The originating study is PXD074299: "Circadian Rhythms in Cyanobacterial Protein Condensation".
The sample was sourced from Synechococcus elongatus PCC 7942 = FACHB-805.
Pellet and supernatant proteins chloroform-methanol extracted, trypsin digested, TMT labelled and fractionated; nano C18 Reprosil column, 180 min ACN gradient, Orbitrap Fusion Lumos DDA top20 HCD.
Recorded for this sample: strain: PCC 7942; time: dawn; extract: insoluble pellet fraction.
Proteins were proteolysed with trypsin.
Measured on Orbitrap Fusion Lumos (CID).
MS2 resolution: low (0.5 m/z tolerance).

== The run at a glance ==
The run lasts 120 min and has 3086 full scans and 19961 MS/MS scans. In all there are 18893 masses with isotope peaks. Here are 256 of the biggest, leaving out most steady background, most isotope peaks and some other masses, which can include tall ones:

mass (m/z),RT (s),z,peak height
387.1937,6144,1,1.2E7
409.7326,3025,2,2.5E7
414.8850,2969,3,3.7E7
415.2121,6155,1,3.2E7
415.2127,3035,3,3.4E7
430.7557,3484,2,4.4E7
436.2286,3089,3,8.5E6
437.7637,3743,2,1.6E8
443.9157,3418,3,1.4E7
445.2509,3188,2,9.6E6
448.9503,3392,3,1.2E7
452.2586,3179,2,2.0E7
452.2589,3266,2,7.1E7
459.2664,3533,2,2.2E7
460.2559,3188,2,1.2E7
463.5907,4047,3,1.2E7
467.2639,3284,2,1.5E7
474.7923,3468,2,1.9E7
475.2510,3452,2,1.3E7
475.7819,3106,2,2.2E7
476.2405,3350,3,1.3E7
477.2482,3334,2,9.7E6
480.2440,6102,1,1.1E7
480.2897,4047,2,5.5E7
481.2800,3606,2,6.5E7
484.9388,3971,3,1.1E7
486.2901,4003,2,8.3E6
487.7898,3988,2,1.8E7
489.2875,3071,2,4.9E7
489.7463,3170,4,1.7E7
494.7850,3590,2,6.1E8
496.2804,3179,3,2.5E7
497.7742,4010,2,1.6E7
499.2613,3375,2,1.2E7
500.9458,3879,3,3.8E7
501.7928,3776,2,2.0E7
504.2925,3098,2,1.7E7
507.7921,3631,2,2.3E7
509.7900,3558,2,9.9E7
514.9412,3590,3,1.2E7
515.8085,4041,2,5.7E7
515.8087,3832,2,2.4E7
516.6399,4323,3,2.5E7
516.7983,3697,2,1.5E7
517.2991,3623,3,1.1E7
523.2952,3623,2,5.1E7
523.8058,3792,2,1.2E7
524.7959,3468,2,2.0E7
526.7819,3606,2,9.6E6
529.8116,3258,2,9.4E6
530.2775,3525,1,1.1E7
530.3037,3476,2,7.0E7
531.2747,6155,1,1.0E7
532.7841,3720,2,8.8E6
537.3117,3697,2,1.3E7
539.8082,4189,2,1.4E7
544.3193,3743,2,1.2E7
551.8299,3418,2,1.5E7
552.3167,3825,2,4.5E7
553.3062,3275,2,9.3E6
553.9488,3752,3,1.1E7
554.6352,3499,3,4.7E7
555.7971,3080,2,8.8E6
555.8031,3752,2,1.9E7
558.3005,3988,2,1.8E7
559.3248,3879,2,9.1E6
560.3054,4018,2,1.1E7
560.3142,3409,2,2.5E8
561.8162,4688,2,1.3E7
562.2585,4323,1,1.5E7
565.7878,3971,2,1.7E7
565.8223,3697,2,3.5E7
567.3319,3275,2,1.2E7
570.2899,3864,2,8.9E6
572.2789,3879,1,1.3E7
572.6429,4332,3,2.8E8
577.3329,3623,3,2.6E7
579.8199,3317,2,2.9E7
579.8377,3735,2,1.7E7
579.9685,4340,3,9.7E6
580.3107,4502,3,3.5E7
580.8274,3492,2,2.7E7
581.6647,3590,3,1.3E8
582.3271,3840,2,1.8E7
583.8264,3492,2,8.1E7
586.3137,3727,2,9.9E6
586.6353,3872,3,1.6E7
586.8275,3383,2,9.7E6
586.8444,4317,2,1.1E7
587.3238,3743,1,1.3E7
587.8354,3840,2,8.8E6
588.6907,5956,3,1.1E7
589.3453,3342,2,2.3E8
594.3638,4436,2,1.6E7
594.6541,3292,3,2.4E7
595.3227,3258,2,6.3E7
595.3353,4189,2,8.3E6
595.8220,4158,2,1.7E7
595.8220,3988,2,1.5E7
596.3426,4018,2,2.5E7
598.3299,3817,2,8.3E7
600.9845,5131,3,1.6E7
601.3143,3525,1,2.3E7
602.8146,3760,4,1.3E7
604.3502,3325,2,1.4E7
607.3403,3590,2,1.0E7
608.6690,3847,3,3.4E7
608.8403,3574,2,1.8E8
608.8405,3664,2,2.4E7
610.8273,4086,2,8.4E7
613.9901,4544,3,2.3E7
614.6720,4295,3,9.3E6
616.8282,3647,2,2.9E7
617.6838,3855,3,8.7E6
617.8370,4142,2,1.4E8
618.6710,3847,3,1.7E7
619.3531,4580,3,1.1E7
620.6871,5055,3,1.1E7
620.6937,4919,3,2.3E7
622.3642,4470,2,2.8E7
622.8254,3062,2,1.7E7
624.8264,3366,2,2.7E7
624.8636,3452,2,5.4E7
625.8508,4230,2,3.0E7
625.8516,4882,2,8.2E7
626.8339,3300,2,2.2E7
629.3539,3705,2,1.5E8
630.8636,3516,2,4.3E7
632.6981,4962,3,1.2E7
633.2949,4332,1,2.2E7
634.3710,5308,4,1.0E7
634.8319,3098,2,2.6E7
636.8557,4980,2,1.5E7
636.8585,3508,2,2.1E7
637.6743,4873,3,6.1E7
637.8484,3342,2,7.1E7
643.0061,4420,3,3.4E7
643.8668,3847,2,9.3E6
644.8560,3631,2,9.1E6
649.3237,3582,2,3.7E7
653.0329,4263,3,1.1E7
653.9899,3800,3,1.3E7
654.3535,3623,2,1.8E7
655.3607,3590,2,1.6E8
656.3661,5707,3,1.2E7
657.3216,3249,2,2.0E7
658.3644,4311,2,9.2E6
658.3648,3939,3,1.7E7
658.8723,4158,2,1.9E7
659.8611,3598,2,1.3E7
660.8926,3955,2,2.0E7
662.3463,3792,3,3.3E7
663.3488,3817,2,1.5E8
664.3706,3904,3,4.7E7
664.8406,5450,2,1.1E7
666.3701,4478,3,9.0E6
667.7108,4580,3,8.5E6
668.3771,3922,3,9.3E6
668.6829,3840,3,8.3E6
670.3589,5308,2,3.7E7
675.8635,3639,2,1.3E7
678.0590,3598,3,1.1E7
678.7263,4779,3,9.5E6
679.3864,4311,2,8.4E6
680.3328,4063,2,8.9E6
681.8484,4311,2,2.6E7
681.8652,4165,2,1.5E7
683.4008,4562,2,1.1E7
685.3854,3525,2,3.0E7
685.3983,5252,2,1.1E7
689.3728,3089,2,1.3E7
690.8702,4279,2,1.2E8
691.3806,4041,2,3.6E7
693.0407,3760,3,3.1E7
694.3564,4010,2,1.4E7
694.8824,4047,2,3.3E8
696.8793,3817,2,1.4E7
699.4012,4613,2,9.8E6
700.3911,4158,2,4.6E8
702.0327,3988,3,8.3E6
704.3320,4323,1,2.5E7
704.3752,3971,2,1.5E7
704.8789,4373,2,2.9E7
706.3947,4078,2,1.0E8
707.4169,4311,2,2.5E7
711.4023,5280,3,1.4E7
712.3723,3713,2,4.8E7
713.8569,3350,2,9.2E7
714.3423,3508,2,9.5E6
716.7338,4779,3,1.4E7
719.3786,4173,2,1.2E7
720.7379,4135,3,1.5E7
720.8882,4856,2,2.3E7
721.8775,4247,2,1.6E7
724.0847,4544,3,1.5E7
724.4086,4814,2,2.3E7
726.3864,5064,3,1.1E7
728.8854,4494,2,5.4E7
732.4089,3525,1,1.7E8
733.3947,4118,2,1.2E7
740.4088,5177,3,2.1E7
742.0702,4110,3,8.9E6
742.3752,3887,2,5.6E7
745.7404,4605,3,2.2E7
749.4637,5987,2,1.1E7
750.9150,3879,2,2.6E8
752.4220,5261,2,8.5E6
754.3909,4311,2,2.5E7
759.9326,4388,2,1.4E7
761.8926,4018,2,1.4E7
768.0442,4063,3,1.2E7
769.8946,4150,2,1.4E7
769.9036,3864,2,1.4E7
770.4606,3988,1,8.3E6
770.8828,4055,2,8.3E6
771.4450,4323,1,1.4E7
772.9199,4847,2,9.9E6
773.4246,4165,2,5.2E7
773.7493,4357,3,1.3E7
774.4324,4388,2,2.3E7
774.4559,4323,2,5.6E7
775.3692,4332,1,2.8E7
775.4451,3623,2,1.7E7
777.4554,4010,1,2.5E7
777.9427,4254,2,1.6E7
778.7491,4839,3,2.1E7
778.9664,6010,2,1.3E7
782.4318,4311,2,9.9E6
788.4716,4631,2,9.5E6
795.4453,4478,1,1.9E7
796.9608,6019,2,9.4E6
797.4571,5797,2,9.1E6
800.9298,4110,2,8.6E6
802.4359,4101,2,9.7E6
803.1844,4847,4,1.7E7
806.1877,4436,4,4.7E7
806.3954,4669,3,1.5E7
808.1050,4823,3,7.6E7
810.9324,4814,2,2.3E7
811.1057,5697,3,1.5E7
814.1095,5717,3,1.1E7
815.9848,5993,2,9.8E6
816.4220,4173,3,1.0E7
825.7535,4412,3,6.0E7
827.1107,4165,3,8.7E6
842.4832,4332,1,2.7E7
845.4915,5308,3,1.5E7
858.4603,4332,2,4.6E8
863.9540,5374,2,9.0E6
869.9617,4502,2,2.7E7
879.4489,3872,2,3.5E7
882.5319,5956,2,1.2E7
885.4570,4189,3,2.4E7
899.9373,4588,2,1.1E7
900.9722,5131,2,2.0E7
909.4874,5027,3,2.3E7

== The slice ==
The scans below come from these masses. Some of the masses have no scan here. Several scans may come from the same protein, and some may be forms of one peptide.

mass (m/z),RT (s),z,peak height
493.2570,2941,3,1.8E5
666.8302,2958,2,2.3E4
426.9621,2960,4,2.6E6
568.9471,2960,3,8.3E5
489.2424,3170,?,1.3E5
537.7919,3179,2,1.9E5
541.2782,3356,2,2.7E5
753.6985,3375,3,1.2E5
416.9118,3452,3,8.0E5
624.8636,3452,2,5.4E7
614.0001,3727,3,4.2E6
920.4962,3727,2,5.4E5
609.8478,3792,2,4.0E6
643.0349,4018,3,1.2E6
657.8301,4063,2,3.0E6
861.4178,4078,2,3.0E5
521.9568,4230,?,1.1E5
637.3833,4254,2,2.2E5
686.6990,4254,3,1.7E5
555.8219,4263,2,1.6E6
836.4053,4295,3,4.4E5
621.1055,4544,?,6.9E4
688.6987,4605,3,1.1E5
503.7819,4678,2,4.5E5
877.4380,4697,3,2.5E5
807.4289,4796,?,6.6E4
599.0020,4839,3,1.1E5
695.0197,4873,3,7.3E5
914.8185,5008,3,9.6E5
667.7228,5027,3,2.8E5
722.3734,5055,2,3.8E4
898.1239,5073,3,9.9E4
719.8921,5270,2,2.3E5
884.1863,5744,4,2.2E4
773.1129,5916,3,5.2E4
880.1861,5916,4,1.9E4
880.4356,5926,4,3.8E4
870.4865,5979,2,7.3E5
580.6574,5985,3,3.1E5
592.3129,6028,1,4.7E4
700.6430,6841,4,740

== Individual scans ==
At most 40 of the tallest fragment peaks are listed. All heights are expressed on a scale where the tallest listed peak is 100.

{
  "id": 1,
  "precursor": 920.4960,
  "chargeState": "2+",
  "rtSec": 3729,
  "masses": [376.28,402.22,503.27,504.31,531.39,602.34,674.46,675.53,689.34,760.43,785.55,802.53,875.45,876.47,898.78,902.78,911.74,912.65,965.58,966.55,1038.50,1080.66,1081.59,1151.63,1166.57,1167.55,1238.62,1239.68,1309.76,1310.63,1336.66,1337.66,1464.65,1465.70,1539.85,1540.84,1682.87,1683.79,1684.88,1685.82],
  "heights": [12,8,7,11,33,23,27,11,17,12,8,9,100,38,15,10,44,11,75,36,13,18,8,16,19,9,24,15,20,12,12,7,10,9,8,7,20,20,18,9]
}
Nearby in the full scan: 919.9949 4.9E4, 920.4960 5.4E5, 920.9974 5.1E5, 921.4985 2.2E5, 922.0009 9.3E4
Sequence: [TMT6plex]-ATEASADYQGLQK[TMT6plex], probability 99%
Source protein: Cold shock protein (Synpcc7942_1911, Q31LX8)
Fragment annotation: 376.28 y1, 504.31 y2, 674.46 y4, 802.53 y5, 965.58 y6, 1080.66 y7, 1151.63 y8, 1238.62 y9, 1309.76 y10, 1539.85 y12, 402.22 b2, 531.39 b3, 602.34 b4, 689.34 b5, 760.43 b6, 875.45 b7, 1038.50 b8, 1166.57 b9, 1336.66 b11, 1464.65 b12, 785.55 y5-NH3, 503.27 a3, 911.74 precursor-H2O^2+, 675.53 y4 iso1, 876.47 b7 iso1, 966.55 y6 iso1, 1081.59 y7 iso1, 1167.55 b9 iso1, 1239.68 y9 iso1, 1310.63 y10 iso1, 1337.66 b11 iso1, 1465.70 b12 iso1, 1540.84 y12 iso1

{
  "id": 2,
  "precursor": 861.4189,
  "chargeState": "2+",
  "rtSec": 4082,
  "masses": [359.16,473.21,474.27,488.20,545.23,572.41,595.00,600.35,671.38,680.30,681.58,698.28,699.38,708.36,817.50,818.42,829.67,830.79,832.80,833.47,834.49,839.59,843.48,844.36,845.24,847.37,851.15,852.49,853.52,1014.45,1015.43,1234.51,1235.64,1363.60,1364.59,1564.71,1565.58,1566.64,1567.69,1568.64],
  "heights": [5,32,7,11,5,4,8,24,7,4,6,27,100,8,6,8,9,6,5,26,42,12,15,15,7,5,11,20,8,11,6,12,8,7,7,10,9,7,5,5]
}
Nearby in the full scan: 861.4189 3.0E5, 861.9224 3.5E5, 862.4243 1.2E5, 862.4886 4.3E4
Sequence: [TMT6plex]-EEGYYSTFAAAGAR, probability 90%
Source protein: Aconitate hydratase B (Synpcc7942_0903, Q31PT6)
Fragment annotation: 1014.45 y10, 1234.51 y12, 1363.60 y13, 359.16 b1, 488.20 b2, 545.23 b3, 708.36 b4, 833.47 y9-H2O, 680.30 a4, 843.48 a5, 852.49 precursor-H2O^2+, 1015.43 y10 iso1, 1235.64 y12 iso1, 1364.59 y13 iso1

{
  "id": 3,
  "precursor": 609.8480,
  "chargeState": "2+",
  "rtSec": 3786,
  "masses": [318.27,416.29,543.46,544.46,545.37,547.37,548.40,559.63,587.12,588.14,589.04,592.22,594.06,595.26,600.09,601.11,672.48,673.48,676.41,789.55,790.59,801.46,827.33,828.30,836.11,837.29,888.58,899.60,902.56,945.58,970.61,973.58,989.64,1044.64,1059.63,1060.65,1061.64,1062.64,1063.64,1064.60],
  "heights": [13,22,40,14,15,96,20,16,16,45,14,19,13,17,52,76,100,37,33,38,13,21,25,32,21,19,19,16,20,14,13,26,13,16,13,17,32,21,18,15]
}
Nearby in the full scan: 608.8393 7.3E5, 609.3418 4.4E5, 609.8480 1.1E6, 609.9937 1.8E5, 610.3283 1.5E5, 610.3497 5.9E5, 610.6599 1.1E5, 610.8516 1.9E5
Sequence: [TMT6plex]-TTDEILAAR, probability 99%
Source protein: Coenzyme F420 hydrogenase (Synpcc7942_1359, Q31NI0)
Fragment annotation: 543.46 y5, 672.48 y6, 888.58 y8, 547.37 b3, 676.41 b4, 789.55 b5, 902.56 b6, 973.58 b7, 1044.64 b8, 945.58 a7, 601.11 precursor-H2O^2+, 544.46 y5 iso1, 548.40 b3 iso1, 673.48 y6 iso1, 790.59 b5 iso1

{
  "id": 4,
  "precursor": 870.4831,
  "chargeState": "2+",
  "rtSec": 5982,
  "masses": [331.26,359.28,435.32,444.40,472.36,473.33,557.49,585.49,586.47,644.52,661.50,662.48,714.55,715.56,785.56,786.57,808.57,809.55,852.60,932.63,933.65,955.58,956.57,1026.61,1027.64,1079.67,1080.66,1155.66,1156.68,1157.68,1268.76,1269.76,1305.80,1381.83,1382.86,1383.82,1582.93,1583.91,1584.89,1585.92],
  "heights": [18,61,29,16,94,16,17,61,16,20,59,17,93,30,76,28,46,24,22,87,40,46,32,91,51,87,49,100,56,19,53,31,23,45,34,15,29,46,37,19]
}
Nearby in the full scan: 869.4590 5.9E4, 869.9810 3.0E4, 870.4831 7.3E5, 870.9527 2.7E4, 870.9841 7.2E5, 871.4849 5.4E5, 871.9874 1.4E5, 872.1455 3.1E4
Sequence: [TMT6plex]-ELIEAFFPEFIR, probability 99%
Source protein: DUF4351 domain-containing protein (Synpcc7942_1061, Q31PC8)
Fragment annotation: 435.32 y3, 661.50 y5, 808.57 y6, 955.58 y7, 1026.61 y8, 1155.66 y9, 1268.76 y10, 1381.83 y11, 359.28 b1, 472.36 b2, 585.49 b3, 714.55 b4, 785.56 b5, 932.63 b6, 1079.67 b7, 1305.80 b9, 644.52 y5-NH3, 331.26 a1, 444.40 a2, 557.49 a3, 473.33 b2 iso1, 586.47 b3 iso1, 662.48 y5 iso1, 715.56 b4 iso1, 786.57 b5 iso1, 809.55 y6 iso1, 933.65 b6 iso1, 956.57 y7 iso1, 1027.64 y8 iso1, 1080.66 b7 iso1, 1156.68 y9 iso1, 1269.76 y10 iso1, 1382.86 y11 iso1

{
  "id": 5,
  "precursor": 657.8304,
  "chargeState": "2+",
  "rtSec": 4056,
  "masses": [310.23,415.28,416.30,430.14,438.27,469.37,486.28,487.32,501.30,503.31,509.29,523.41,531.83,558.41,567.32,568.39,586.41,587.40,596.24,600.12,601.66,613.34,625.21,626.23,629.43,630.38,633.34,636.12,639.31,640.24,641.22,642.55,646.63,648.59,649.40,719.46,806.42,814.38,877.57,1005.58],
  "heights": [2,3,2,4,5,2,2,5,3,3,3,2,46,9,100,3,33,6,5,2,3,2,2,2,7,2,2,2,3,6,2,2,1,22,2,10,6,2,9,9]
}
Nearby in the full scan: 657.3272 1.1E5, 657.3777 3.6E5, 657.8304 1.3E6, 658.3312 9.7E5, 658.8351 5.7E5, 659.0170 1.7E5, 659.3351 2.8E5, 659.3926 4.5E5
Sequence: [TMT6plex]-EAAFASAQGAY, probability 99%
Source protein: Sodium-dependent bicarbonate transporter (Synpcc7942_1475, Q31N64)
Fragment annotation: 310.23 y3, 438.27 y4, 509.29 y5, 596.24 y6, 501.30 b3, 719.46 b5, 806.42 b6, 877.57 b7, 1005.58 b8

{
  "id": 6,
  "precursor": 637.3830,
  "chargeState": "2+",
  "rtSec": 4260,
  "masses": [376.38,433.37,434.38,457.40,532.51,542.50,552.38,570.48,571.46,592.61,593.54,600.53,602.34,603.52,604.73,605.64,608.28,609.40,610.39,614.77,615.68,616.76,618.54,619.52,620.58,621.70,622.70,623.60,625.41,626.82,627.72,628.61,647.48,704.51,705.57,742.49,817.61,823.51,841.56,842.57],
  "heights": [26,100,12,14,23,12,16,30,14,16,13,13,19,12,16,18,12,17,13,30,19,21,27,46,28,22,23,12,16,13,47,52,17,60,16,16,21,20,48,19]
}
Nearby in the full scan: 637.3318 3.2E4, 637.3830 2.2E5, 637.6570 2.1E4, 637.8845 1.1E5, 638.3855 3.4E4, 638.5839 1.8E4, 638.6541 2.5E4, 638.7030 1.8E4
Sequence: LTELLGDVGK[TMT6plex], probability 99%
Source protein: Argininosuccinate lyase (argH, Q8GIS1)
Fragment annotation: 376.38 y1, 433.37 y2, 532.51 y3, 647.48 y4, 704.51 y5, 817.61 y6, 457.40 b4, 570.48 b5, 742.49 b7, 841.56 b8, 552.38 b5-H2O, 609.40 b6-H2O, 823.51 b8-H2O, 628.61 precursor-H2O^2+, 434.38 y2 iso1, 571.46 b5 iso1, 705.57 y5 iso1, 842.57 b8 iso1

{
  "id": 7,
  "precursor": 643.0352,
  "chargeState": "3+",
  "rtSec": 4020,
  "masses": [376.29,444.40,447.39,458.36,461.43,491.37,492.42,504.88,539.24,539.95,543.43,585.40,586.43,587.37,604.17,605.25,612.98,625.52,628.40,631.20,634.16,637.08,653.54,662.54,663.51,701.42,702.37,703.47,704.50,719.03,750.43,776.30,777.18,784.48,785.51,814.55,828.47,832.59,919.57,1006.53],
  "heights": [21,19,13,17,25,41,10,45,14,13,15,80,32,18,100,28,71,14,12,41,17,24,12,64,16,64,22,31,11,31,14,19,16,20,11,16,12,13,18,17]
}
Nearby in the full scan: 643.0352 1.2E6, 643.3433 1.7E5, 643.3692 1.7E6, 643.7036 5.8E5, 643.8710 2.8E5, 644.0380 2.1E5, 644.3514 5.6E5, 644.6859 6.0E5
Sequence: [TMT6plex]-EILAAGHSSEVLDK[TMT6plex], probability 99%
Source protein: Glutamine-dependent NAD(+) synthetase (nadE, Q31S32)
Fragment annotation: 376.29 y1, 491.37 y2, 703.47 y4, 832.59 y5, 919.57 y6, 1006.53 y7, 585.40 b3, 784.48 b6, 461.43 b7^2+, 504.88 b8^2+, 612.98 b10^2+, 662.54 b11^2+, 719.03 b12^2+, 653.54 b11-H2O^2+, 444.40 a2, 628.40 a4, 492.42 y2 iso1, 586.43 b3 iso1, 704.50 y4 iso1, 785.51 b6 iso1

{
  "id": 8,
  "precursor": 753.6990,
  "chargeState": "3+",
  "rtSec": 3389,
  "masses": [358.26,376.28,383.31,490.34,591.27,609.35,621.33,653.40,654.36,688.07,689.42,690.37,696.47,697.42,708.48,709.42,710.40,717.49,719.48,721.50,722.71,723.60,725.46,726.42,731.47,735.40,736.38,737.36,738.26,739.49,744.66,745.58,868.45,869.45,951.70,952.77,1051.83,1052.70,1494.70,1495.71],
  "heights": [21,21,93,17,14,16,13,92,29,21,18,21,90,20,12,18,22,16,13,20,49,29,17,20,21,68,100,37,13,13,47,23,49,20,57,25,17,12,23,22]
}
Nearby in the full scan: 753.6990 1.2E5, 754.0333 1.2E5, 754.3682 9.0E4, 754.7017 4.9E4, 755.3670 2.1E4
Sequence: [TMT6plex]-QPVAAGDYSSSSDYPSSRR, probability 60%; else other, probability 40%
Source protein: Sodium-dependent bicarbonate transporter (Synpcc7942_1475, Q31N64), if the peptide is right
Fragment annotation: 383.31 y6^2+, 951.70 y18^2+, 358.26 b1, 868.45 b7, 690.37 b12^2+, 1494.70 b13, 735.40 b6-H2O, 736.38 b6-NH3, 725.46 a6, 696.47 b5 or y12^2+, 737.36 b6-NH3 iso1, 869.45 b7 iso1, 1495.71 b13 iso1

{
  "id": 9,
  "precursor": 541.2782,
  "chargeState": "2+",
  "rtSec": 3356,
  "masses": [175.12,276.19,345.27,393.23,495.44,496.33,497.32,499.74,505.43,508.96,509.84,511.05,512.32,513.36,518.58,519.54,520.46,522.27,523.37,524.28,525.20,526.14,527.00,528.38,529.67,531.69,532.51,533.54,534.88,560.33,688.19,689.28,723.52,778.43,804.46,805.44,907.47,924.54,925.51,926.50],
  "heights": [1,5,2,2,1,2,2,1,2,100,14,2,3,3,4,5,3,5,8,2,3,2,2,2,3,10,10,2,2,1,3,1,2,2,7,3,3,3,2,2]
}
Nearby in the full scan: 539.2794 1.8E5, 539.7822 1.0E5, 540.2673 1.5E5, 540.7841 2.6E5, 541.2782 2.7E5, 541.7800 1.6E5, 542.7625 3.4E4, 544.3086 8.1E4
Sequence: [TMT6plex]-ESNFAER, probability 60%; else other, probability 40%
Source protein: DUF4351 domain-containing protein (Synpcc7942_1061, Q31PC8), if the peptide is right
Fragment annotation: 175.12 y1, 522.27 y4, 778.43 b5, 907.47 b6, 532.51 precursor-H2O^2+

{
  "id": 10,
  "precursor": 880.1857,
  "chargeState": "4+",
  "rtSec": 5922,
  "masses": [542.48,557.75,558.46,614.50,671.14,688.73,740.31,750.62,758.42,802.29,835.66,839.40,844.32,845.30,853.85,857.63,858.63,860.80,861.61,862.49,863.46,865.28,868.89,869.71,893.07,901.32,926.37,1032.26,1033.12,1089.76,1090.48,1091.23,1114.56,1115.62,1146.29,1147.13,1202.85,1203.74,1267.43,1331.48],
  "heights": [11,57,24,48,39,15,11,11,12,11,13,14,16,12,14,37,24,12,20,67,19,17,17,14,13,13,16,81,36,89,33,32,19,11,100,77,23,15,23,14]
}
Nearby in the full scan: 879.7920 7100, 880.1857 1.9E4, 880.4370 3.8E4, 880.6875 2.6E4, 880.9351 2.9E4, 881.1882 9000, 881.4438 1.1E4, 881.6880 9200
Sequence: [TMT6plex]-QIAESVQEILDPQGVAVVM[Oxidation]EATHMC[Carbamidomethyl]MVMR, probability 30%; else [TMT6plex]-QIAESVQEILDPQGVAVVMEATHM[Oxidation]C[Carbamidomethyl]MVMR, probability 30%; else [TMT6plex]-QIAESVQEILDPQGVAVVMEATHMC[Carbamidomethyl]M[Oxidation]VMR, probability 20%; else [TMT6plex]-QIAESVQEILDPQGVAVVMEATHMC[Carbamidomethyl]MVM[Oxidation]R, probability 10%
Source protein: GTP cyclohydrolase 1 (folE, Q54769)
Fragment annotation under the best match: 1032.26 y18^2+, 1089.76 y19^2+, 1146.29 y20^2+, 1202.85 y21^2+, 802.29 y21^3+, 1267.43 y22^2+, 1331.48 y23^2+, 542.48 b3, 758.42 b5, 857.63 b6, 1114.56 b8, 614.50 b9^2+, 740.31 b5-H2O, 671.14 b4 or b10^2+, 839.40 b6-H2O or y22-H2O^3+, 858.63 b6 iso1, 1115.62 b8 iso1

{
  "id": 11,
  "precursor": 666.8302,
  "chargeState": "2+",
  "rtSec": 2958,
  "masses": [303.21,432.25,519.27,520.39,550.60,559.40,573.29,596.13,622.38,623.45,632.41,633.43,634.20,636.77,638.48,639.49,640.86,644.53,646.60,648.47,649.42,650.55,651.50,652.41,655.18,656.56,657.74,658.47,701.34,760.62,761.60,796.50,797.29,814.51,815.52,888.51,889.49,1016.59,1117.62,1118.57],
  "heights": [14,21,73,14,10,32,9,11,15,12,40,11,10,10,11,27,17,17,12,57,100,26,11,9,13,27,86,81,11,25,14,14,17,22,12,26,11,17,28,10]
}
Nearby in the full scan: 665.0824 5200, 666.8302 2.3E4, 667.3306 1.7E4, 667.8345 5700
Sequence: SQTQQQLSEQR, probability 99%
Source protein: Uncharacterized protein (Synpcc7942_2006, Q31LN3)
Fragment annotation: 303.21 y2, 432.25 y3, 519.27 y4, 632.41 y5, 888.51 y7, 1016.59 y8, 1117.62 y9, 559.40 y9^2+, 573.29 b5, 701.34 b6, 814.51 b7, 796.50 b7-H2O, 657.74 precursor-H2O^2+, 520.39 y4 iso1, 633.43 y5 iso1, 815.52 b7 iso1, 889.49 y7 iso1, 1118.57 y9 iso1

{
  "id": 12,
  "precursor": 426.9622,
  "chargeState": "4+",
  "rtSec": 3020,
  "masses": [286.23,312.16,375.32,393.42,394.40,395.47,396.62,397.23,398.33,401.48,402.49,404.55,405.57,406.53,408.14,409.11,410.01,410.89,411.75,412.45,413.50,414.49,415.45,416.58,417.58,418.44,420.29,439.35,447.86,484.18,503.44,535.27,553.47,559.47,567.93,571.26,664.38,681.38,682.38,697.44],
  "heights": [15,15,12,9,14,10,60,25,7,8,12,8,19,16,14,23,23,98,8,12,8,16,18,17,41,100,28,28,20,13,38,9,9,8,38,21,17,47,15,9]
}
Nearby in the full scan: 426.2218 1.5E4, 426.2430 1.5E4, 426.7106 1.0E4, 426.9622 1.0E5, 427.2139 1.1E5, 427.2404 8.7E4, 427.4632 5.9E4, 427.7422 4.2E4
Sequence: [TMT6plex]-REYAQQESGDHR, probability 99%
Source protein: Sodium-dependent bicarbonate transporter (Synpcc7942_1475, Q31N64)
Fragment annotation: 312.16 y2, 484.18 y4, 571.26 y5, 375.32 b4^2+, 439.35 b5^2+, 503.44 b6^2+, 567.93 b7^2+, 697.44 b10^2+

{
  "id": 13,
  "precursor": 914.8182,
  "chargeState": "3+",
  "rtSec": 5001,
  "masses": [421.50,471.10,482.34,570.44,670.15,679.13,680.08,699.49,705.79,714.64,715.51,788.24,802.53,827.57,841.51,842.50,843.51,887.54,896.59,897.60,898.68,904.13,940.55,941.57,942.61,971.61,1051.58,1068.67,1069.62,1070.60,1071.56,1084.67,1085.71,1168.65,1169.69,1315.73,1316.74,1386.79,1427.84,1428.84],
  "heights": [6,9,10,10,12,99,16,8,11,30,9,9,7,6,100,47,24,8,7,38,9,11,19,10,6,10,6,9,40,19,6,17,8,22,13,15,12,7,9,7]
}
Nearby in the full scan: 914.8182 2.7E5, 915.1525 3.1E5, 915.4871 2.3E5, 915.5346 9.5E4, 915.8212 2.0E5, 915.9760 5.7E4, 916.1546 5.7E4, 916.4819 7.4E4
Sequence: [TMT6plex]-EGADPQSEEIAALREEGNQLK[TMT6plex], probability 25%; else other, probability 75%
Source protein: Serine--tRNA ligase (serS, Q8GMR7), if the peptide is right
Fragment annotation: 788.24 y5, 1315.73 y9, 1386.79 y10, 699.49 b5, 827.57 b6, 679.13 b11^2+, 1427.84 b12, 841.51 y13-H2O^2+, 896.59 b7-H2O, 670.15 b11-H2O^2+, 714.64 b12^2+ or y17^3+, 1316.74 y9 iso1, 1428.84 b12 iso1

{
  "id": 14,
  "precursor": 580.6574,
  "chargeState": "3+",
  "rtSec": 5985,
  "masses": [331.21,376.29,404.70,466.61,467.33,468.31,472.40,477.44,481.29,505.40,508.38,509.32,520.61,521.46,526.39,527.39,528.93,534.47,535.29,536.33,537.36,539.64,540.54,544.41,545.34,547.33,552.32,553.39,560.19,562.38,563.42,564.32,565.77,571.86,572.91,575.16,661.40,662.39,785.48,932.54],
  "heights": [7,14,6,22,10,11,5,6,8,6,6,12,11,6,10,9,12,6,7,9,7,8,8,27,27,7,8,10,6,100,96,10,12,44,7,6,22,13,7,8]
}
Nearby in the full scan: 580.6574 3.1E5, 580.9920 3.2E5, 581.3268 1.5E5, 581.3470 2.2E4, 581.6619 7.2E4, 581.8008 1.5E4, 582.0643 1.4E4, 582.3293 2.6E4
Same neutral mass as scan 4, at another charge and at about the same time. Shared peaks include that scan's b2, b5, b6 and y5.
Sequence: [TMT6plex]-ELIEAFFPEFIR, probability 90%
Source protein: DUF4351 domain-containing protein (Synpcc7942_1061, Q31PC8)
Fragment annotation: 661.40 y5, 404.70 y6^2+, 472.40 b2, 785.48 b5, 932.54 b6, 466.61 b6^2+, 540.54 b7^2+, 547.33 y4-NH3, 662.39 y5 iso1

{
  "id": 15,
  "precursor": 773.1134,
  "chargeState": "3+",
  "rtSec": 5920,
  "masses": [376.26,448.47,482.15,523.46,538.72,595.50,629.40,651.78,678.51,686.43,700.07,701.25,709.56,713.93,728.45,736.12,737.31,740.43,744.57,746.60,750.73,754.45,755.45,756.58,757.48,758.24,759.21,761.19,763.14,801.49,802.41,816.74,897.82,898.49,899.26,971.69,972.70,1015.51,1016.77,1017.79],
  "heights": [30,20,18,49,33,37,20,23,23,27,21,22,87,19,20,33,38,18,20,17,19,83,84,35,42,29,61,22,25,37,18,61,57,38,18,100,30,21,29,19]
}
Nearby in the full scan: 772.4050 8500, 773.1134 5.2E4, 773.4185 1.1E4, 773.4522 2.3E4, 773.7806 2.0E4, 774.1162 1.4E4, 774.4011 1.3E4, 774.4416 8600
Sequence: [TMT6plex]-DHTPVALLLIDVDYFK[TMT6plex], probability 99%
Source protein: Diguanylate cyclase with GAF sensor (Synpcc7942_2534, Q31K55)
Fragment annotation: 376.26 y1, 523.46 y2, 686.43 y3, 801.49 y4, 1015.51 y6, 482.15 b2, 538.72 b8^2+, 595.50 b9^2+, 651.78 b10^2+, 709.56 b11^2+, 759.21 b12^2+, 816.74 b13^2+, 897.82 b14^2+, 971.69 b15^2+, 802.41 y4 iso1

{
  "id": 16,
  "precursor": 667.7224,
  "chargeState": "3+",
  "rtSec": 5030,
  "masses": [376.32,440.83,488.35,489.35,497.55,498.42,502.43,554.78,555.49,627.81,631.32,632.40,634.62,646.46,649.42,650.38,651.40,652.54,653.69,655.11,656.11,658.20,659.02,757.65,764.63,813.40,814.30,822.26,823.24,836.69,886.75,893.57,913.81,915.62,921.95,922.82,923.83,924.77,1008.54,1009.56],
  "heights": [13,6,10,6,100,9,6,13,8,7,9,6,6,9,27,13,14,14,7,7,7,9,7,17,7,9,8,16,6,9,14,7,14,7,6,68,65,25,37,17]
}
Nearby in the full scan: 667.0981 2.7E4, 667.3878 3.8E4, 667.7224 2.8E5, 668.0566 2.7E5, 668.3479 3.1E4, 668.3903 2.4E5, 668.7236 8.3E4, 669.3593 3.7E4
Sequence: [TMT6plex]-EEYIEDLFK[TMT6plex]K[TMT6plex], probability 99%
Source protein: Glutamate-ammonia ligase, glutamine synthetase type III (Synpcc7942_0169, Q31RW8)
Fragment annotation: 376.32 y1, 440.83 y3^2+, 497.55 y4^2+, 554.78 y5^2+, 757.65 y8^2+, 822.26 y9^2+, 488.35 b2, 651.40 b3, 764.63 b4, 893.57 b5, 1008.54 b6, 1009.56 b6 iso1

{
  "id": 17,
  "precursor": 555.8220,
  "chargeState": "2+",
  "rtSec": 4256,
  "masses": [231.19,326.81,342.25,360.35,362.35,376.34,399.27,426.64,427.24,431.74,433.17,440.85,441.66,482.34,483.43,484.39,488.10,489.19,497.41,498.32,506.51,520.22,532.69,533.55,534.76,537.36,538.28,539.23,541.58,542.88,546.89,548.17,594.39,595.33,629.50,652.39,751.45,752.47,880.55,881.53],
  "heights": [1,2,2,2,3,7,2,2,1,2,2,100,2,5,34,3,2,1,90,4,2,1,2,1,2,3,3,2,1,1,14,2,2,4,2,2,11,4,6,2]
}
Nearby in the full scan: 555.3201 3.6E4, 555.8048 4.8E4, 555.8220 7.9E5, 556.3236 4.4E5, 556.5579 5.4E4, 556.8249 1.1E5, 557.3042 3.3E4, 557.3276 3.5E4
Sequence: [TMT6plex]-DHLGVEIV, probability 99%
Source protein: NAD(P)H-quinone oxidoreductase subunit J (ndhJ, Q31P07)
Fragment annotation: 482.34 b2, 595.33 b3, 326.81 b4^2+, 751.45 b5, 376.34 b5^2+, 880.55 b6, 440.85 b6^2+, 497.41 b7^2+, 546.89 precursor-H2O^2+, 752.47 b5 iso1, 881.53 b6 iso1

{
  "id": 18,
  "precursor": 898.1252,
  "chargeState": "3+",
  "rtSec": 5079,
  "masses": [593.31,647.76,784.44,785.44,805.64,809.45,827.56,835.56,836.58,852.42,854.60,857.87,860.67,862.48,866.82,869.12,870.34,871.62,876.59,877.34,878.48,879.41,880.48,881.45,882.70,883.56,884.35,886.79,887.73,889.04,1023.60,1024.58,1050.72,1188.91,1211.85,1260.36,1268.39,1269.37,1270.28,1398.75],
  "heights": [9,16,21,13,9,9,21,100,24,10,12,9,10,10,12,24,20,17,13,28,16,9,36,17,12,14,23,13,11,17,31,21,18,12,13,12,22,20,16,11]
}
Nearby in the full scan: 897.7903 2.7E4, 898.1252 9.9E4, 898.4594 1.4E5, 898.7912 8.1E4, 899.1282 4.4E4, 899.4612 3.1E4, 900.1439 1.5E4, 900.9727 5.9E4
Sequence: [TMT6plex]-SFETTIDRDSINQFYLFNPR, probability 90%
Source protein: Homocysteine biosynthesis enzyme sulfur-incorporation domain-containing protein (Synpcc7942_0414, Q31R73)
Fragment annotation: 809.45 y6, 1398.75 y11, 835.56 y13^2+, 1050.72 y17^2+, 1188.91 y19^2+, 593.31 b3, 1023.60 b7, 869.12 b13^2+, 880.48 a6, 1024.58 b7 iso1

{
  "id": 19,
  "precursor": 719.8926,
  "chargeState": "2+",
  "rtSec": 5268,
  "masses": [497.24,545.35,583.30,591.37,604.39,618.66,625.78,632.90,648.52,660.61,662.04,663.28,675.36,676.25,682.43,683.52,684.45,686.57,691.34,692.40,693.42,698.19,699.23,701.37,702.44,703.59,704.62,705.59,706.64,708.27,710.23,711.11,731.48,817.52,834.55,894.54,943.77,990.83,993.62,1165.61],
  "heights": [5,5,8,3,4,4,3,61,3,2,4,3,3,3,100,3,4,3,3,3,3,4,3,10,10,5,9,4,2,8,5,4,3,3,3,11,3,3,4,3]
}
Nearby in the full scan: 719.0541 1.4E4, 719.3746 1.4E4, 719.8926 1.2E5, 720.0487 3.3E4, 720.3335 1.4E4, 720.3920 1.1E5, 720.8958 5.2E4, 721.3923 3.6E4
Sequence: [TMT6plex]-GYPLAYVGDVVG, probability 90%
Source protein: Aconitate hydratase B (Synpcc7942_0903, Q31PT6)
Fragment annotation: 545.35 y6, 731.48 b5, 894.54 b6, 993.62 b7, 1165.61 b9

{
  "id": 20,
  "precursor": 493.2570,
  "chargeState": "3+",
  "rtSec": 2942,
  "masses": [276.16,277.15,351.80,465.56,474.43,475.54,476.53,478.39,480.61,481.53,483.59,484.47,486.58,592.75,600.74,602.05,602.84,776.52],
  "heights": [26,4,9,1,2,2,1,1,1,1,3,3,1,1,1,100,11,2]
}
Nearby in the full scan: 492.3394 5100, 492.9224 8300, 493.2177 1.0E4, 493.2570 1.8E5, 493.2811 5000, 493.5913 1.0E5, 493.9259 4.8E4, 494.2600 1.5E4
Sequence: [TMT6plex]-SRNDQVGTDTR, probability 90%
Source protein: Argininosuccinate lyase (argH, Q8GIS1)
Fragment annotation: 276.16 y2, 351.80 b4^2+, 602.05 b9^2+

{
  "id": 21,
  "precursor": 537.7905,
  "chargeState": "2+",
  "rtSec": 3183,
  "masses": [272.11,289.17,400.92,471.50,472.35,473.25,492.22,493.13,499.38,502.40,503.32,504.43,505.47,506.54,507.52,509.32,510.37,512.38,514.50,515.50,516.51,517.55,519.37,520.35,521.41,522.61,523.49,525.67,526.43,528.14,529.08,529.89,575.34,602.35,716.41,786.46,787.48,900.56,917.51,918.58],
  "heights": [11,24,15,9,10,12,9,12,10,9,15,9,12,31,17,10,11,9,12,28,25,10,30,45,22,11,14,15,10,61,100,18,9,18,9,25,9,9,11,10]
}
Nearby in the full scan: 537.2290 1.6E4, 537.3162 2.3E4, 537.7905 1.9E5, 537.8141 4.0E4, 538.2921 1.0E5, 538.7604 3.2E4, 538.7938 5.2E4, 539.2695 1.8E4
Sequence: [TMT6plex]-ELANENR, probability 95%
Source protein: Peptidoglycan glycosyltransferase (Synpcc7942_0580, Q31QQ7)
Fragment annotation: 289.17 y2, 716.41 y6, 472.35 b2, 786.46 b5, 900.56 b6, 272.11 y2-NH3, 529.08 precursor-H2O^2+, 787.48 b5 iso1

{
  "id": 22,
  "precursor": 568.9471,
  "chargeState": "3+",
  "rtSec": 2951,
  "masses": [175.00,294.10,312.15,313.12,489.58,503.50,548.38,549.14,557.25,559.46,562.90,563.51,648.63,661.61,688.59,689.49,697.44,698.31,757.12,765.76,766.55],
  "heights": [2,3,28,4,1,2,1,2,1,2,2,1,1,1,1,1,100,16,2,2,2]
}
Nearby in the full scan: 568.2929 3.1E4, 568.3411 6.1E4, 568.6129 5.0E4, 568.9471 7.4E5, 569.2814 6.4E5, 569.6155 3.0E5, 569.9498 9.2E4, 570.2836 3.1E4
Sequence: [TMT6plex]-REYAQQESGDHR, probability 90%
Source protein: Sodium-dependent bicarbonate transporter (Synpcc7942_1475, Q31N64)
Fragment annotation: 312.15 y2, 697.44 b10^2+, 294.10 y2-H2O, 562.90 precursor-H2O^3+

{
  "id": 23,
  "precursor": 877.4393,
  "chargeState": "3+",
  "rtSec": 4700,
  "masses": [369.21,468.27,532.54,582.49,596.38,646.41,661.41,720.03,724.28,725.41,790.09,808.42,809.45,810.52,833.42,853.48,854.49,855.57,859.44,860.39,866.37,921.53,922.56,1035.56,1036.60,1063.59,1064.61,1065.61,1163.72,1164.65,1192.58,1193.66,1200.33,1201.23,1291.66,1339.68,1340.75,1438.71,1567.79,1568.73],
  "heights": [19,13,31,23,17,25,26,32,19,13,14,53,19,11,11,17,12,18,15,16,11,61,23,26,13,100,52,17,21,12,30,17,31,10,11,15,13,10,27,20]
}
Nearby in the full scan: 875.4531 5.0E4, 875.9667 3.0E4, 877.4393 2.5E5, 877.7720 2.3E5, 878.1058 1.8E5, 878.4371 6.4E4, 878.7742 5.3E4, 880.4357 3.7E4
Sequence: [TMT6plex]-EAC[Carbamidomethyl]AFLNQQFEPLEQQVHGR, probability 99%
Source protein: Coenzyme F420 hydrogenase (Synpcc7942_1359, Q31NI0)
Fragment annotation: 369.21 y3, 468.27 y4, 596.38 y5, 724.28 y6, 853.48 y7, 1063.59 y9, 532.54 y9^2+, 1192.58 y10, 1339.68 y11, 855.57 y14^2+, 808.42 b5, 921.53 b6, 1035.56 b7, 1163.72 b8, 582.49 b8^2+, 1291.66 b9, 646.41 b9^2+, 1438.71 b10, 720.03 b10^2+, 1567.79 b11, 1200.33 b18^2+, 661.41 b4 or y11-H2O^2+, 809.45 b5 iso1, 922.56 b6 iso1, 1036.60 b7 iso1, 1064.61 y9 iso1, 1164.65 b8 iso1, 1193.66 y10 iso1, 1340.75 y11 iso1, 1568.73 b11 iso1

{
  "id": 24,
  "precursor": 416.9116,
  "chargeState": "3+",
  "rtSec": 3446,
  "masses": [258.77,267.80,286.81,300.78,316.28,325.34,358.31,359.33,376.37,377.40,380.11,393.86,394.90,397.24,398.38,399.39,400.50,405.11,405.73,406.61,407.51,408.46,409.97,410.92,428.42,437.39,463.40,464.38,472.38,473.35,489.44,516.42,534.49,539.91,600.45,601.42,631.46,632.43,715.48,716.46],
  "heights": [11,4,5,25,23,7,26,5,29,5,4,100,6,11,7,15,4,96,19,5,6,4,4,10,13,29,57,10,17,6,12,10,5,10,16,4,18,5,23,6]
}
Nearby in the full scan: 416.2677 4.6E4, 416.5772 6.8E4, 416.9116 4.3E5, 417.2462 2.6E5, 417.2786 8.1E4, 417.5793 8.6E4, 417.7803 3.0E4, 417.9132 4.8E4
Sequence: [TMT6plex]-ELQDASK[TMT6plex], probability 99%
Source protein: SpoVT-AbrB domain-containing protein (Synpcc7942_2255, Q31KY4)
Fragment annotation: 376.37 y1, 463.40 y2, 534.49 y3, 267.80 y3^2+, 325.34 y4^2+, 472.38 b2, 600.45 b3, 715.48 b4, 393.86 b5^2+, 516.42 y3-H2O, 631.46 y4-H2O, 316.28 y4-H2O^2+, 428.42 b6-H2O^2+, 358.31 b4^2+ or y1-H2O, 377.40 y1 iso1, 464.38 y2 iso1, 473.35 b2 iso1, 601.42 b3 iso1, 716.46 b4 iso1

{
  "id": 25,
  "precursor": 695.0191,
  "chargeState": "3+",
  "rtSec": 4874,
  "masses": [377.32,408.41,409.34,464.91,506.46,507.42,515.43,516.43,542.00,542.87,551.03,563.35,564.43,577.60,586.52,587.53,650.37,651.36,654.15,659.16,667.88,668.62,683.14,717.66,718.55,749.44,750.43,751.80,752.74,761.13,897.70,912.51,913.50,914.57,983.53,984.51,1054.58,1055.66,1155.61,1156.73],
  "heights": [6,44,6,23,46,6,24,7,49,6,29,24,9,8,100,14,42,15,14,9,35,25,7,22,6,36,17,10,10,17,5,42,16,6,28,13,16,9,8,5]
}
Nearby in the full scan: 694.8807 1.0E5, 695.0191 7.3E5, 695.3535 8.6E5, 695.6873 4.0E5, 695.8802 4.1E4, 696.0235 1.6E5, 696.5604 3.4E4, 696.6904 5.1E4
Sequence: [TMT6plex]-YGLHDLTAAYVSWSDR, probability 99%
Source protein: Flavoprotein (Synpcc7942_1810, Q31M79)
Fragment annotation: 377.32 y3, 563.35 y4, 650.37 y5, 749.44 y6, 912.51 y7, 983.53 y8, 1054.58 y9, 1155.61 y10, 408.41 b5^2+, 464.91 b6^2+, 515.43 b7^2+, 551.03 b8^2+, 586.52 b9^2+, 667.88 b10^2+, 717.66 b11^2+, 897.70 b14^2+, 542.00 b8-H2O^2+, 577.60 b9-H2O^2+, 659.16 b10-H2O^2+, 761.13 b12^2+ or y13^2+, 564.43 y4 iso1, 651.36 y5 iso1, 750.43 y6 iso1, 913.50 y7 iso1, 984.51 y8 iso1, 1055.66 y9 iso1, 1156.73 y10 iso1

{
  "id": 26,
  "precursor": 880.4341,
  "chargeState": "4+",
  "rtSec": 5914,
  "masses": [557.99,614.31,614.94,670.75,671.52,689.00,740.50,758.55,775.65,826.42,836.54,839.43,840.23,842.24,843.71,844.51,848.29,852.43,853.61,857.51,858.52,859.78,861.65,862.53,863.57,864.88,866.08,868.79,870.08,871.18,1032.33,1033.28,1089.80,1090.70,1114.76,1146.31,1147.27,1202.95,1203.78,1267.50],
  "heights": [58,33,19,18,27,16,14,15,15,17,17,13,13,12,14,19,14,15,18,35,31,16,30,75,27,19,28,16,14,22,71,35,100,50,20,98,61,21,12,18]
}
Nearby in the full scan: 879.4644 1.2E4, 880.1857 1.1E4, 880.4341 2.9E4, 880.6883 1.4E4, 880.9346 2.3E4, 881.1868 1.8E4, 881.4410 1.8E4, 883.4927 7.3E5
Sequence: [TMT6plex]-QIAESVQEILDPQGVAVVMEATHMC[Carbamidomethyl]M[Oxidation]VMR selected as M+1, probability 25%; else [TMT6plex]-QIAESVQEILDPQGVAVVMEATHM[Oxidation]C[Carbamidomethyl]MVMR selected as M+1, probability 20%; else [TMT6plex]-QIAESVQEILDPQGVAVVMEATHMC[Carbamidomethyl]MVM[Oxidation]R selected as M+1, probability 15%; else [TMT6plex]-QIAESVQEILDPQ[Deamidated]GVAVVMEATHM[Oxidation]C[Carbamidomethyl]MVMR, probability 15%; else other, probability 25%
Source protein: GTP cyclohydrolase 1 (folE, Q54769), if the peptide is right
Fragment annotation under the best match: 1032.33 y18^2+, 1089.80 y19^2+, 1146.31 y20^2+, 1202.95 y21^2+, 1267.50 y22^2+, 671.52 b4, 758.55 b5, 857.51 b6, 1114.76 b8, 826.42 y6-NH3, 740.50 b5-H2O

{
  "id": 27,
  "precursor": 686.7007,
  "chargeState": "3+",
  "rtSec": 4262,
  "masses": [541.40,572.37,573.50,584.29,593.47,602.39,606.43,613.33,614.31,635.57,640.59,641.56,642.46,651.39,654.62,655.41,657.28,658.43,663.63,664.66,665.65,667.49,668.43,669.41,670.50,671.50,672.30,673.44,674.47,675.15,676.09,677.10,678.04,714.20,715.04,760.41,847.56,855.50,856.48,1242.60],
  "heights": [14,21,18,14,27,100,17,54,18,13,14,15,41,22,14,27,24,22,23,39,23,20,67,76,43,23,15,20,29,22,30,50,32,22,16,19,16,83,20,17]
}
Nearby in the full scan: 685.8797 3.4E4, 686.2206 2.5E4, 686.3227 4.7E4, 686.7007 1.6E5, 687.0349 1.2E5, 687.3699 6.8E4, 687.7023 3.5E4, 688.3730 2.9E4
Sequence: [TMT6plex]-VLVQGEPDGSSFPNGGIR, probability 90%
Source protein: Glutamate-ammonia ligase, glutamine synthetase type III (Synpcc7942_0169, Q31RW8)
Fragment annotation: 613.33 y6, 760.41 y7, 847.56 y8, 602.39 y12^2+, 541.40 b3, 669.41 b4, 855.50 b6, 606.43 b10^2+, 593.47 y12-H2O^2+, 651.39 b4-H2O, 614.31 y6 iso1, 670.50 b4 iso1, 856.48 b6 iso1

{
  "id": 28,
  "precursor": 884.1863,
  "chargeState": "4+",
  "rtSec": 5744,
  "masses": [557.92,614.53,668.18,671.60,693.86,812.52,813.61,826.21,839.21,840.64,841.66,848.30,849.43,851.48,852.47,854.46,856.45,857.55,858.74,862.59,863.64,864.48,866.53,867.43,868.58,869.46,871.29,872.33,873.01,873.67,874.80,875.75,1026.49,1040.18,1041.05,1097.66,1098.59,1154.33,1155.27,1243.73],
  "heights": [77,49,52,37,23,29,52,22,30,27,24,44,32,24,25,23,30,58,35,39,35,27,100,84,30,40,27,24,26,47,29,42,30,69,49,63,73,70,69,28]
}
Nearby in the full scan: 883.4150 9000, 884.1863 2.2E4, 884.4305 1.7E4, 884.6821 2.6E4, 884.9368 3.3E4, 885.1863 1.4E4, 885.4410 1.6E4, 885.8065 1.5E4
Sequence: [TMT6plex]-QIAESVQEILDPQGVAVVM[Oxidation]EATHM[Oxidation]C[Carbamidomethyl]MVMR, probability 30%; else [TMT6plex]-QIAESVQEILDPQGVAVVM[Oxidation]EATHMC[Carbamidomethyl]M[Oxidation]VMR, probability 25%; else [TMT6plex]-QIAESVQEILDPQGVAVVM[Oxidation]EATHMC[Carbamidomethyl]MVM[Oxidation]R, probability 10%; else [TMT6plex]-QIAESVQEILDPQGVAVVMEATHM[Oxidation]C[Carbamidomethyl]M[Oxidation]VMR, probability 10%; else other, probability 25%
Source protein: GTP cyclohydrolase 1 (folE, Q54769), if the peptide is right
Fragment annotation under the best match: 1040.18 y18^2+, 693.86 y18^3+, 1097.66 y19^2+, 1154.33 y20^2+, 857.55 b6, 869.46 b14^2+, 826.21 y6-NH3, 858.74 b6 iso1

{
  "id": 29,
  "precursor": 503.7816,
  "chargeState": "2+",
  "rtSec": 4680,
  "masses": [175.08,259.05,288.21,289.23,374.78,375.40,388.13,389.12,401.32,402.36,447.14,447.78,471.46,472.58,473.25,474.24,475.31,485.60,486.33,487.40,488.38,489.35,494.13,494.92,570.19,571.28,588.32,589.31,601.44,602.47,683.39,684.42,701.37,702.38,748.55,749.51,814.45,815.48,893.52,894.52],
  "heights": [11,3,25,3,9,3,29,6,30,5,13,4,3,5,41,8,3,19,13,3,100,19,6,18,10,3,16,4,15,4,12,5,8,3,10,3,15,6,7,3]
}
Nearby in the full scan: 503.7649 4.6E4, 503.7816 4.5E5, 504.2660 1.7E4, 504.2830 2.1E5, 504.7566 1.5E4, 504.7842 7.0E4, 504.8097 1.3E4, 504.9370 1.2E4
Sequence: EEFLSLIR, probability 99%
Source protein: GTP cyclohydrolase 1 (folE, Q54769)
Fragment annotation: 175.08 y1, 288.21 y2, 401.32 y3, 488.38 y4, 601.44 y5, 748.55 y6, 374.78 y6^2+, 259.05 b2, 388.13 b3-H2O, 588.32 b5-H2O, 701.37 b6-H2O, 814.45 b7-H2O, 494.92 precursor-H2O^2+, 402.36 y3 iso1, 489.35 y4 iso1, 602.47 y5 iso1, 749.51 y6 iso1

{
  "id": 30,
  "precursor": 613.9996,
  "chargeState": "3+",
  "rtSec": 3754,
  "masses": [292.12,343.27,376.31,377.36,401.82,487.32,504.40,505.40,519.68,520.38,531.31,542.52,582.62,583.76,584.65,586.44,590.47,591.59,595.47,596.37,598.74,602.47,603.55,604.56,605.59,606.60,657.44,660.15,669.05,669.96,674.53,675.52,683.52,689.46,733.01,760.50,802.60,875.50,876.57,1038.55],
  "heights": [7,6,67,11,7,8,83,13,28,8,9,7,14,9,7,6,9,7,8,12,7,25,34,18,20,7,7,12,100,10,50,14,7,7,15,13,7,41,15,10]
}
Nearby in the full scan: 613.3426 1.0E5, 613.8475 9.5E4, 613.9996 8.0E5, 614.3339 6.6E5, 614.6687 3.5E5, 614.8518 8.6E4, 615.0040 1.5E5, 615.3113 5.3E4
The same neutral mass as scan 1, at another charge and at about the same time. Shared peaks include that scan's b5, b6, b7, b8, y1, y2, y4 and y5.
Sequence: [TMT6plex]-ATEASADYQGLQK[TMT6plex], probability 99%
Source protein: Cold shock protein (Synpcc7942_1911, Q31LX8)
Fragment annotation: 376.31 y1, 504.40 y2, 674.53 y4, 802.60 y5, 401.82 y5^2+, 531.31 b3, 602.47 b4, 689.46 b5, 760.50 b6, 875.50 b7, 1038.55 b8, 519.68 b8^2+, 669.05 b11^2+, 733.01 b12^2+, 487.32 y2-NH3, 657.44 y4-NH3, 603.55 b10-H2O^2+, 660.15 b11-H2O^2+, 377.36 y1 iso1, 505.40 y2 iso1, 675.52 y4 iso1, 876.57 b7 iso1

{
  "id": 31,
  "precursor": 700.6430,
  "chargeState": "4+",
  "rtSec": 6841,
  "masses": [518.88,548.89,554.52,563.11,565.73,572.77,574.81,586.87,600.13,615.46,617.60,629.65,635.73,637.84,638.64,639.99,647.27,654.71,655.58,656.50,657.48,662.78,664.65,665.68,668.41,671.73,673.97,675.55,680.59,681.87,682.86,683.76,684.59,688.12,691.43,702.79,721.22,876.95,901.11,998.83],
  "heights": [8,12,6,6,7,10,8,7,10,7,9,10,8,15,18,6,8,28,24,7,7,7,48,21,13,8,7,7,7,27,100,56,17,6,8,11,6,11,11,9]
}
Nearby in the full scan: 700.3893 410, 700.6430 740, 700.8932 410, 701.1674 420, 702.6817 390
Sequence: none found

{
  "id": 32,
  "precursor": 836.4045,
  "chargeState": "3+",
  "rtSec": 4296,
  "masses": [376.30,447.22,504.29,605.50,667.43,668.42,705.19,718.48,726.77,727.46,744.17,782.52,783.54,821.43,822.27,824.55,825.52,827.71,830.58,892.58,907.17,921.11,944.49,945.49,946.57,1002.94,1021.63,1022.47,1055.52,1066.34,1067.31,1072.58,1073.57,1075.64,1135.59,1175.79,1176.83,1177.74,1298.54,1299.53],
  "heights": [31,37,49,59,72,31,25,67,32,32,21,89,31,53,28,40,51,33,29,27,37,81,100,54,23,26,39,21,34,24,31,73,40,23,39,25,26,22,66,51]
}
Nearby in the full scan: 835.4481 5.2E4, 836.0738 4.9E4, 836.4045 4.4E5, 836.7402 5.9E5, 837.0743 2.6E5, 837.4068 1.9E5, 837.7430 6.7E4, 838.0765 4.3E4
Sequence: [TMT6plex]-EFWEAENYHQNYYQK[TMT6plex], probability 99%
Source protein: Peptide methionine sulfoxide reductase MsrA (msrA, Q31KF3)
Fragment annotation: 376.30 y1, 504.29 y2, 667.43 y3, 944.49 y5, 1072.58 y6, 605.50 y7^2+, 744.17 y9^2+, 821.43 b4, 892.58 b5, 1021.63 b6, 1135.59 b7, 1298.54 b8, 718.48 b9^2+, 782.52 b10^2+, 921.11 b12^2+, 1066.34 b14^2+ or y14-H2O^2+, 668.42 y3 iso1, 822.27 b4 iso1, 945.49 y5 iso1, 1022.47 b6 iso1, 1073.57 y6 iso1, 1299.53 b8 iso1

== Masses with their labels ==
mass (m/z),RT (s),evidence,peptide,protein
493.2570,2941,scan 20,[TMT6plex]-SRNDQVGTDTR,argH
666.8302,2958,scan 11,SQTQQQLSEQR,Uncharacterized protein (Q31LN3)
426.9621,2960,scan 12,[TMT6plex]-REYAQQESGDHR,Sodium-dependent bicarbonate transporter (Q31N64)
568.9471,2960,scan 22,[TMT6plex]-REYAQQESGDHR,Sodium-dependent bicarbonate transporter (Q31N64)
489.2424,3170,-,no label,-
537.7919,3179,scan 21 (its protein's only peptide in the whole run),[TMT6plex]-ELANENR,Peptidoglycan glycosyltransferase (Q31QQ7) (rests on one peptide)
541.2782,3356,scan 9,[TMT6plex]-ESNFAER (uncertain),"DUF4351 domain-containing protein (Q31PC8), if the peptide is right"
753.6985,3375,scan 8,[TMT6plex]-QPVAAGDYSSSSDYPSSRR (uncertain),"Sodium-dependent bicarbonate transporter (Q31N64), if the peptide is right"
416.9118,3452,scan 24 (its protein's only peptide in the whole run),[TMT6plex]-ELQDASK[TMT6plex],SpoVT-AbrB domain-containing protein (Q31KY4) (rests on one peptide)
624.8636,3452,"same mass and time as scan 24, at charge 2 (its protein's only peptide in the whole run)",[TMT6plex]-ELQDASK[TMT6plex],SpoVT-AbrB domain-containing protein (Q31KY4) (rests on one peptide)
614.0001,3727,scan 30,[TMT6plex]-ATEASADYQGLQK[TMT6plex],Cold shock protein (Q31LX8)
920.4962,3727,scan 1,[TMT6plex]-ATEASADYQGLQK[TMT6plex],Cold shock protein (Q31LX8)
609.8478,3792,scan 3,[TMT6plex]-TTDEILAAR,Coenzyme F420 hydrogenase (Q31NI0)
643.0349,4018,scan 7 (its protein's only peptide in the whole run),[TMT6plex]-EILAAGHSSEVLDK[TMT6plex],nadE (rests on one peptide)
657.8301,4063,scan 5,[TMT6plex]-EAAFASAQGAY,Sodium-dependent bicarbonate transporter (Q31N64)
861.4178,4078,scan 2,[TMT6plex]-EEGYYSTFAAAGAR,Aconitate hydratase B (Q31PT6)
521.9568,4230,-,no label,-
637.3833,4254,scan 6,LTELLGDVGK[TMT6plex],argH
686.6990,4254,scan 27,[TMT6plex]-VLVQGEPDGSSFPNGGIR,"Glutamate-ammonia ligase, glutamine synthetase type III (Q31RW8)"
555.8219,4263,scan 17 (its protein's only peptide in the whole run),[TMT6plex]-DHLGVEIV,ndhJ (rests on one peptide)
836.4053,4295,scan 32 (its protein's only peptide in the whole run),[TMT6plex]-EFWEAENYHQNYYQK[TMT6plex],msrA (rests on one peptide)
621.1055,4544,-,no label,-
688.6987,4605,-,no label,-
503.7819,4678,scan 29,EEFLSLIR,folE
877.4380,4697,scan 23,[TMT6plex]-EAC[Carbamidomethyl]AFLNQQFEPLEQQVHGR,Coenzyme F420 hydrogenase (Q31NI0)
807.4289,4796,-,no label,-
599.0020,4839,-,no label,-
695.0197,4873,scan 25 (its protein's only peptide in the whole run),[TMT6plex]-YGLHDLTAAYVSWSDR,Flavoprotein (Q31M79) (rests on one peptide)
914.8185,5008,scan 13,[TMT6plex]-EGADPQSEEIAALREEGNQLK[TMT6plex] (only a guess),"serS, if the peptide is right"
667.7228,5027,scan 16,[TMT6plex]-EEYIEDLFK[TMT6plex]K[TMT6plex],"Glutamate-ammonia ligase, glutamine synthetase type III (Q31RW8)"
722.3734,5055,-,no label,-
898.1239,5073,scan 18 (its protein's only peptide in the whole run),[TMT6plex]-SFETTIDRDSINQFYLFNPR,Homocysteine biosynthesis enzyme sulfur-incorporation domain-containing protein (Q31R73) (rests on one peptide)
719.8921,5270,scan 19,[TMT6plex]-GYPLAYVGDVVG,Aconitate hydratase B (Q31PT6)
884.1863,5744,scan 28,[TMT6plex]-QIAESVQEILDPQGVAVVM[Oxidation]EATHM[Oxidation]C[Carbamidomethyl]MVMR (only a guess),"folE, if the peptide is right"
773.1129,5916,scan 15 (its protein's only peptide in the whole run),[TMT6plex]-DHTPVALLLIDVDYFK[TMT6plex],Diguanylate cyclase with GAF sensor (Q31K55) (rests on one peptide)
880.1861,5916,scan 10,[TMT6plex]-QIAESVQEILDPQGVAVVM[Oxidation]EATHMC[Carbamidomethyl]MVMR (site uncertain),folE
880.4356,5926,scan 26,[TMT6plex]-QIAESVQEILDPQGVAVVMEATHMC[Carbamidomethyl]M[Oxidation]VMR selected as M+1 (only a guess),"folE, if the peptide is right"
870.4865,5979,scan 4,[TMT6plex]-ELIEAFFPEFIR,DUF4351 domain-containing protein (Q31PC8)
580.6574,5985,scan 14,[TMT6plex]-ELIEAFFPEFIR,DUF4351 domain-containing protein (Q31PC8)
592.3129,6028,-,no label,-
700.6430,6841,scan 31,no label,-

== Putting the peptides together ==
- Scans 2 and 19: 2 peptides of Aconitate hydratase B (Synpcc7942_0903, Q31PT6). These scans cover residues 221-232 and 739-752 of its 861 residues.
- Scans 3 and 23: 2 peptides of Coenzyme F420 hydrogenase (Synpcc7942_1359, Q31NI0). These scans cover residues 41-60 and 132-140 of its 401 residues.
- Scans 5, 12 and 22: 2 peptides of Sodium-dependent bicarbonate transporter (Synpcc7942_1475, Q31N64). These scans cover residues 166-176 and 197-208 of its 373 residues. Scan 8 may belong here too.
- Scans 6 and 20: 2 peptides of Argininosuccinate lyase (argH, Q8GIS1). These scans cover residues 97-106 and 113-123 of its 466 residues.
- Scans 10 and 29: 2 peptides of GTP cyclohydrolase 1 (folE, Q54769). These scans cover residues 145-173 and 199-206 of its 213 residues. Scans 26 and 28 may belong here too.
- Scans 16 and 27: 2 peptides of Glutamate-ammonia ligase, glutamine synthetase type III (Synpcc7942_0169, Q31RW8). These scans cover residues 123-140 and 571-580 of its 723 residues.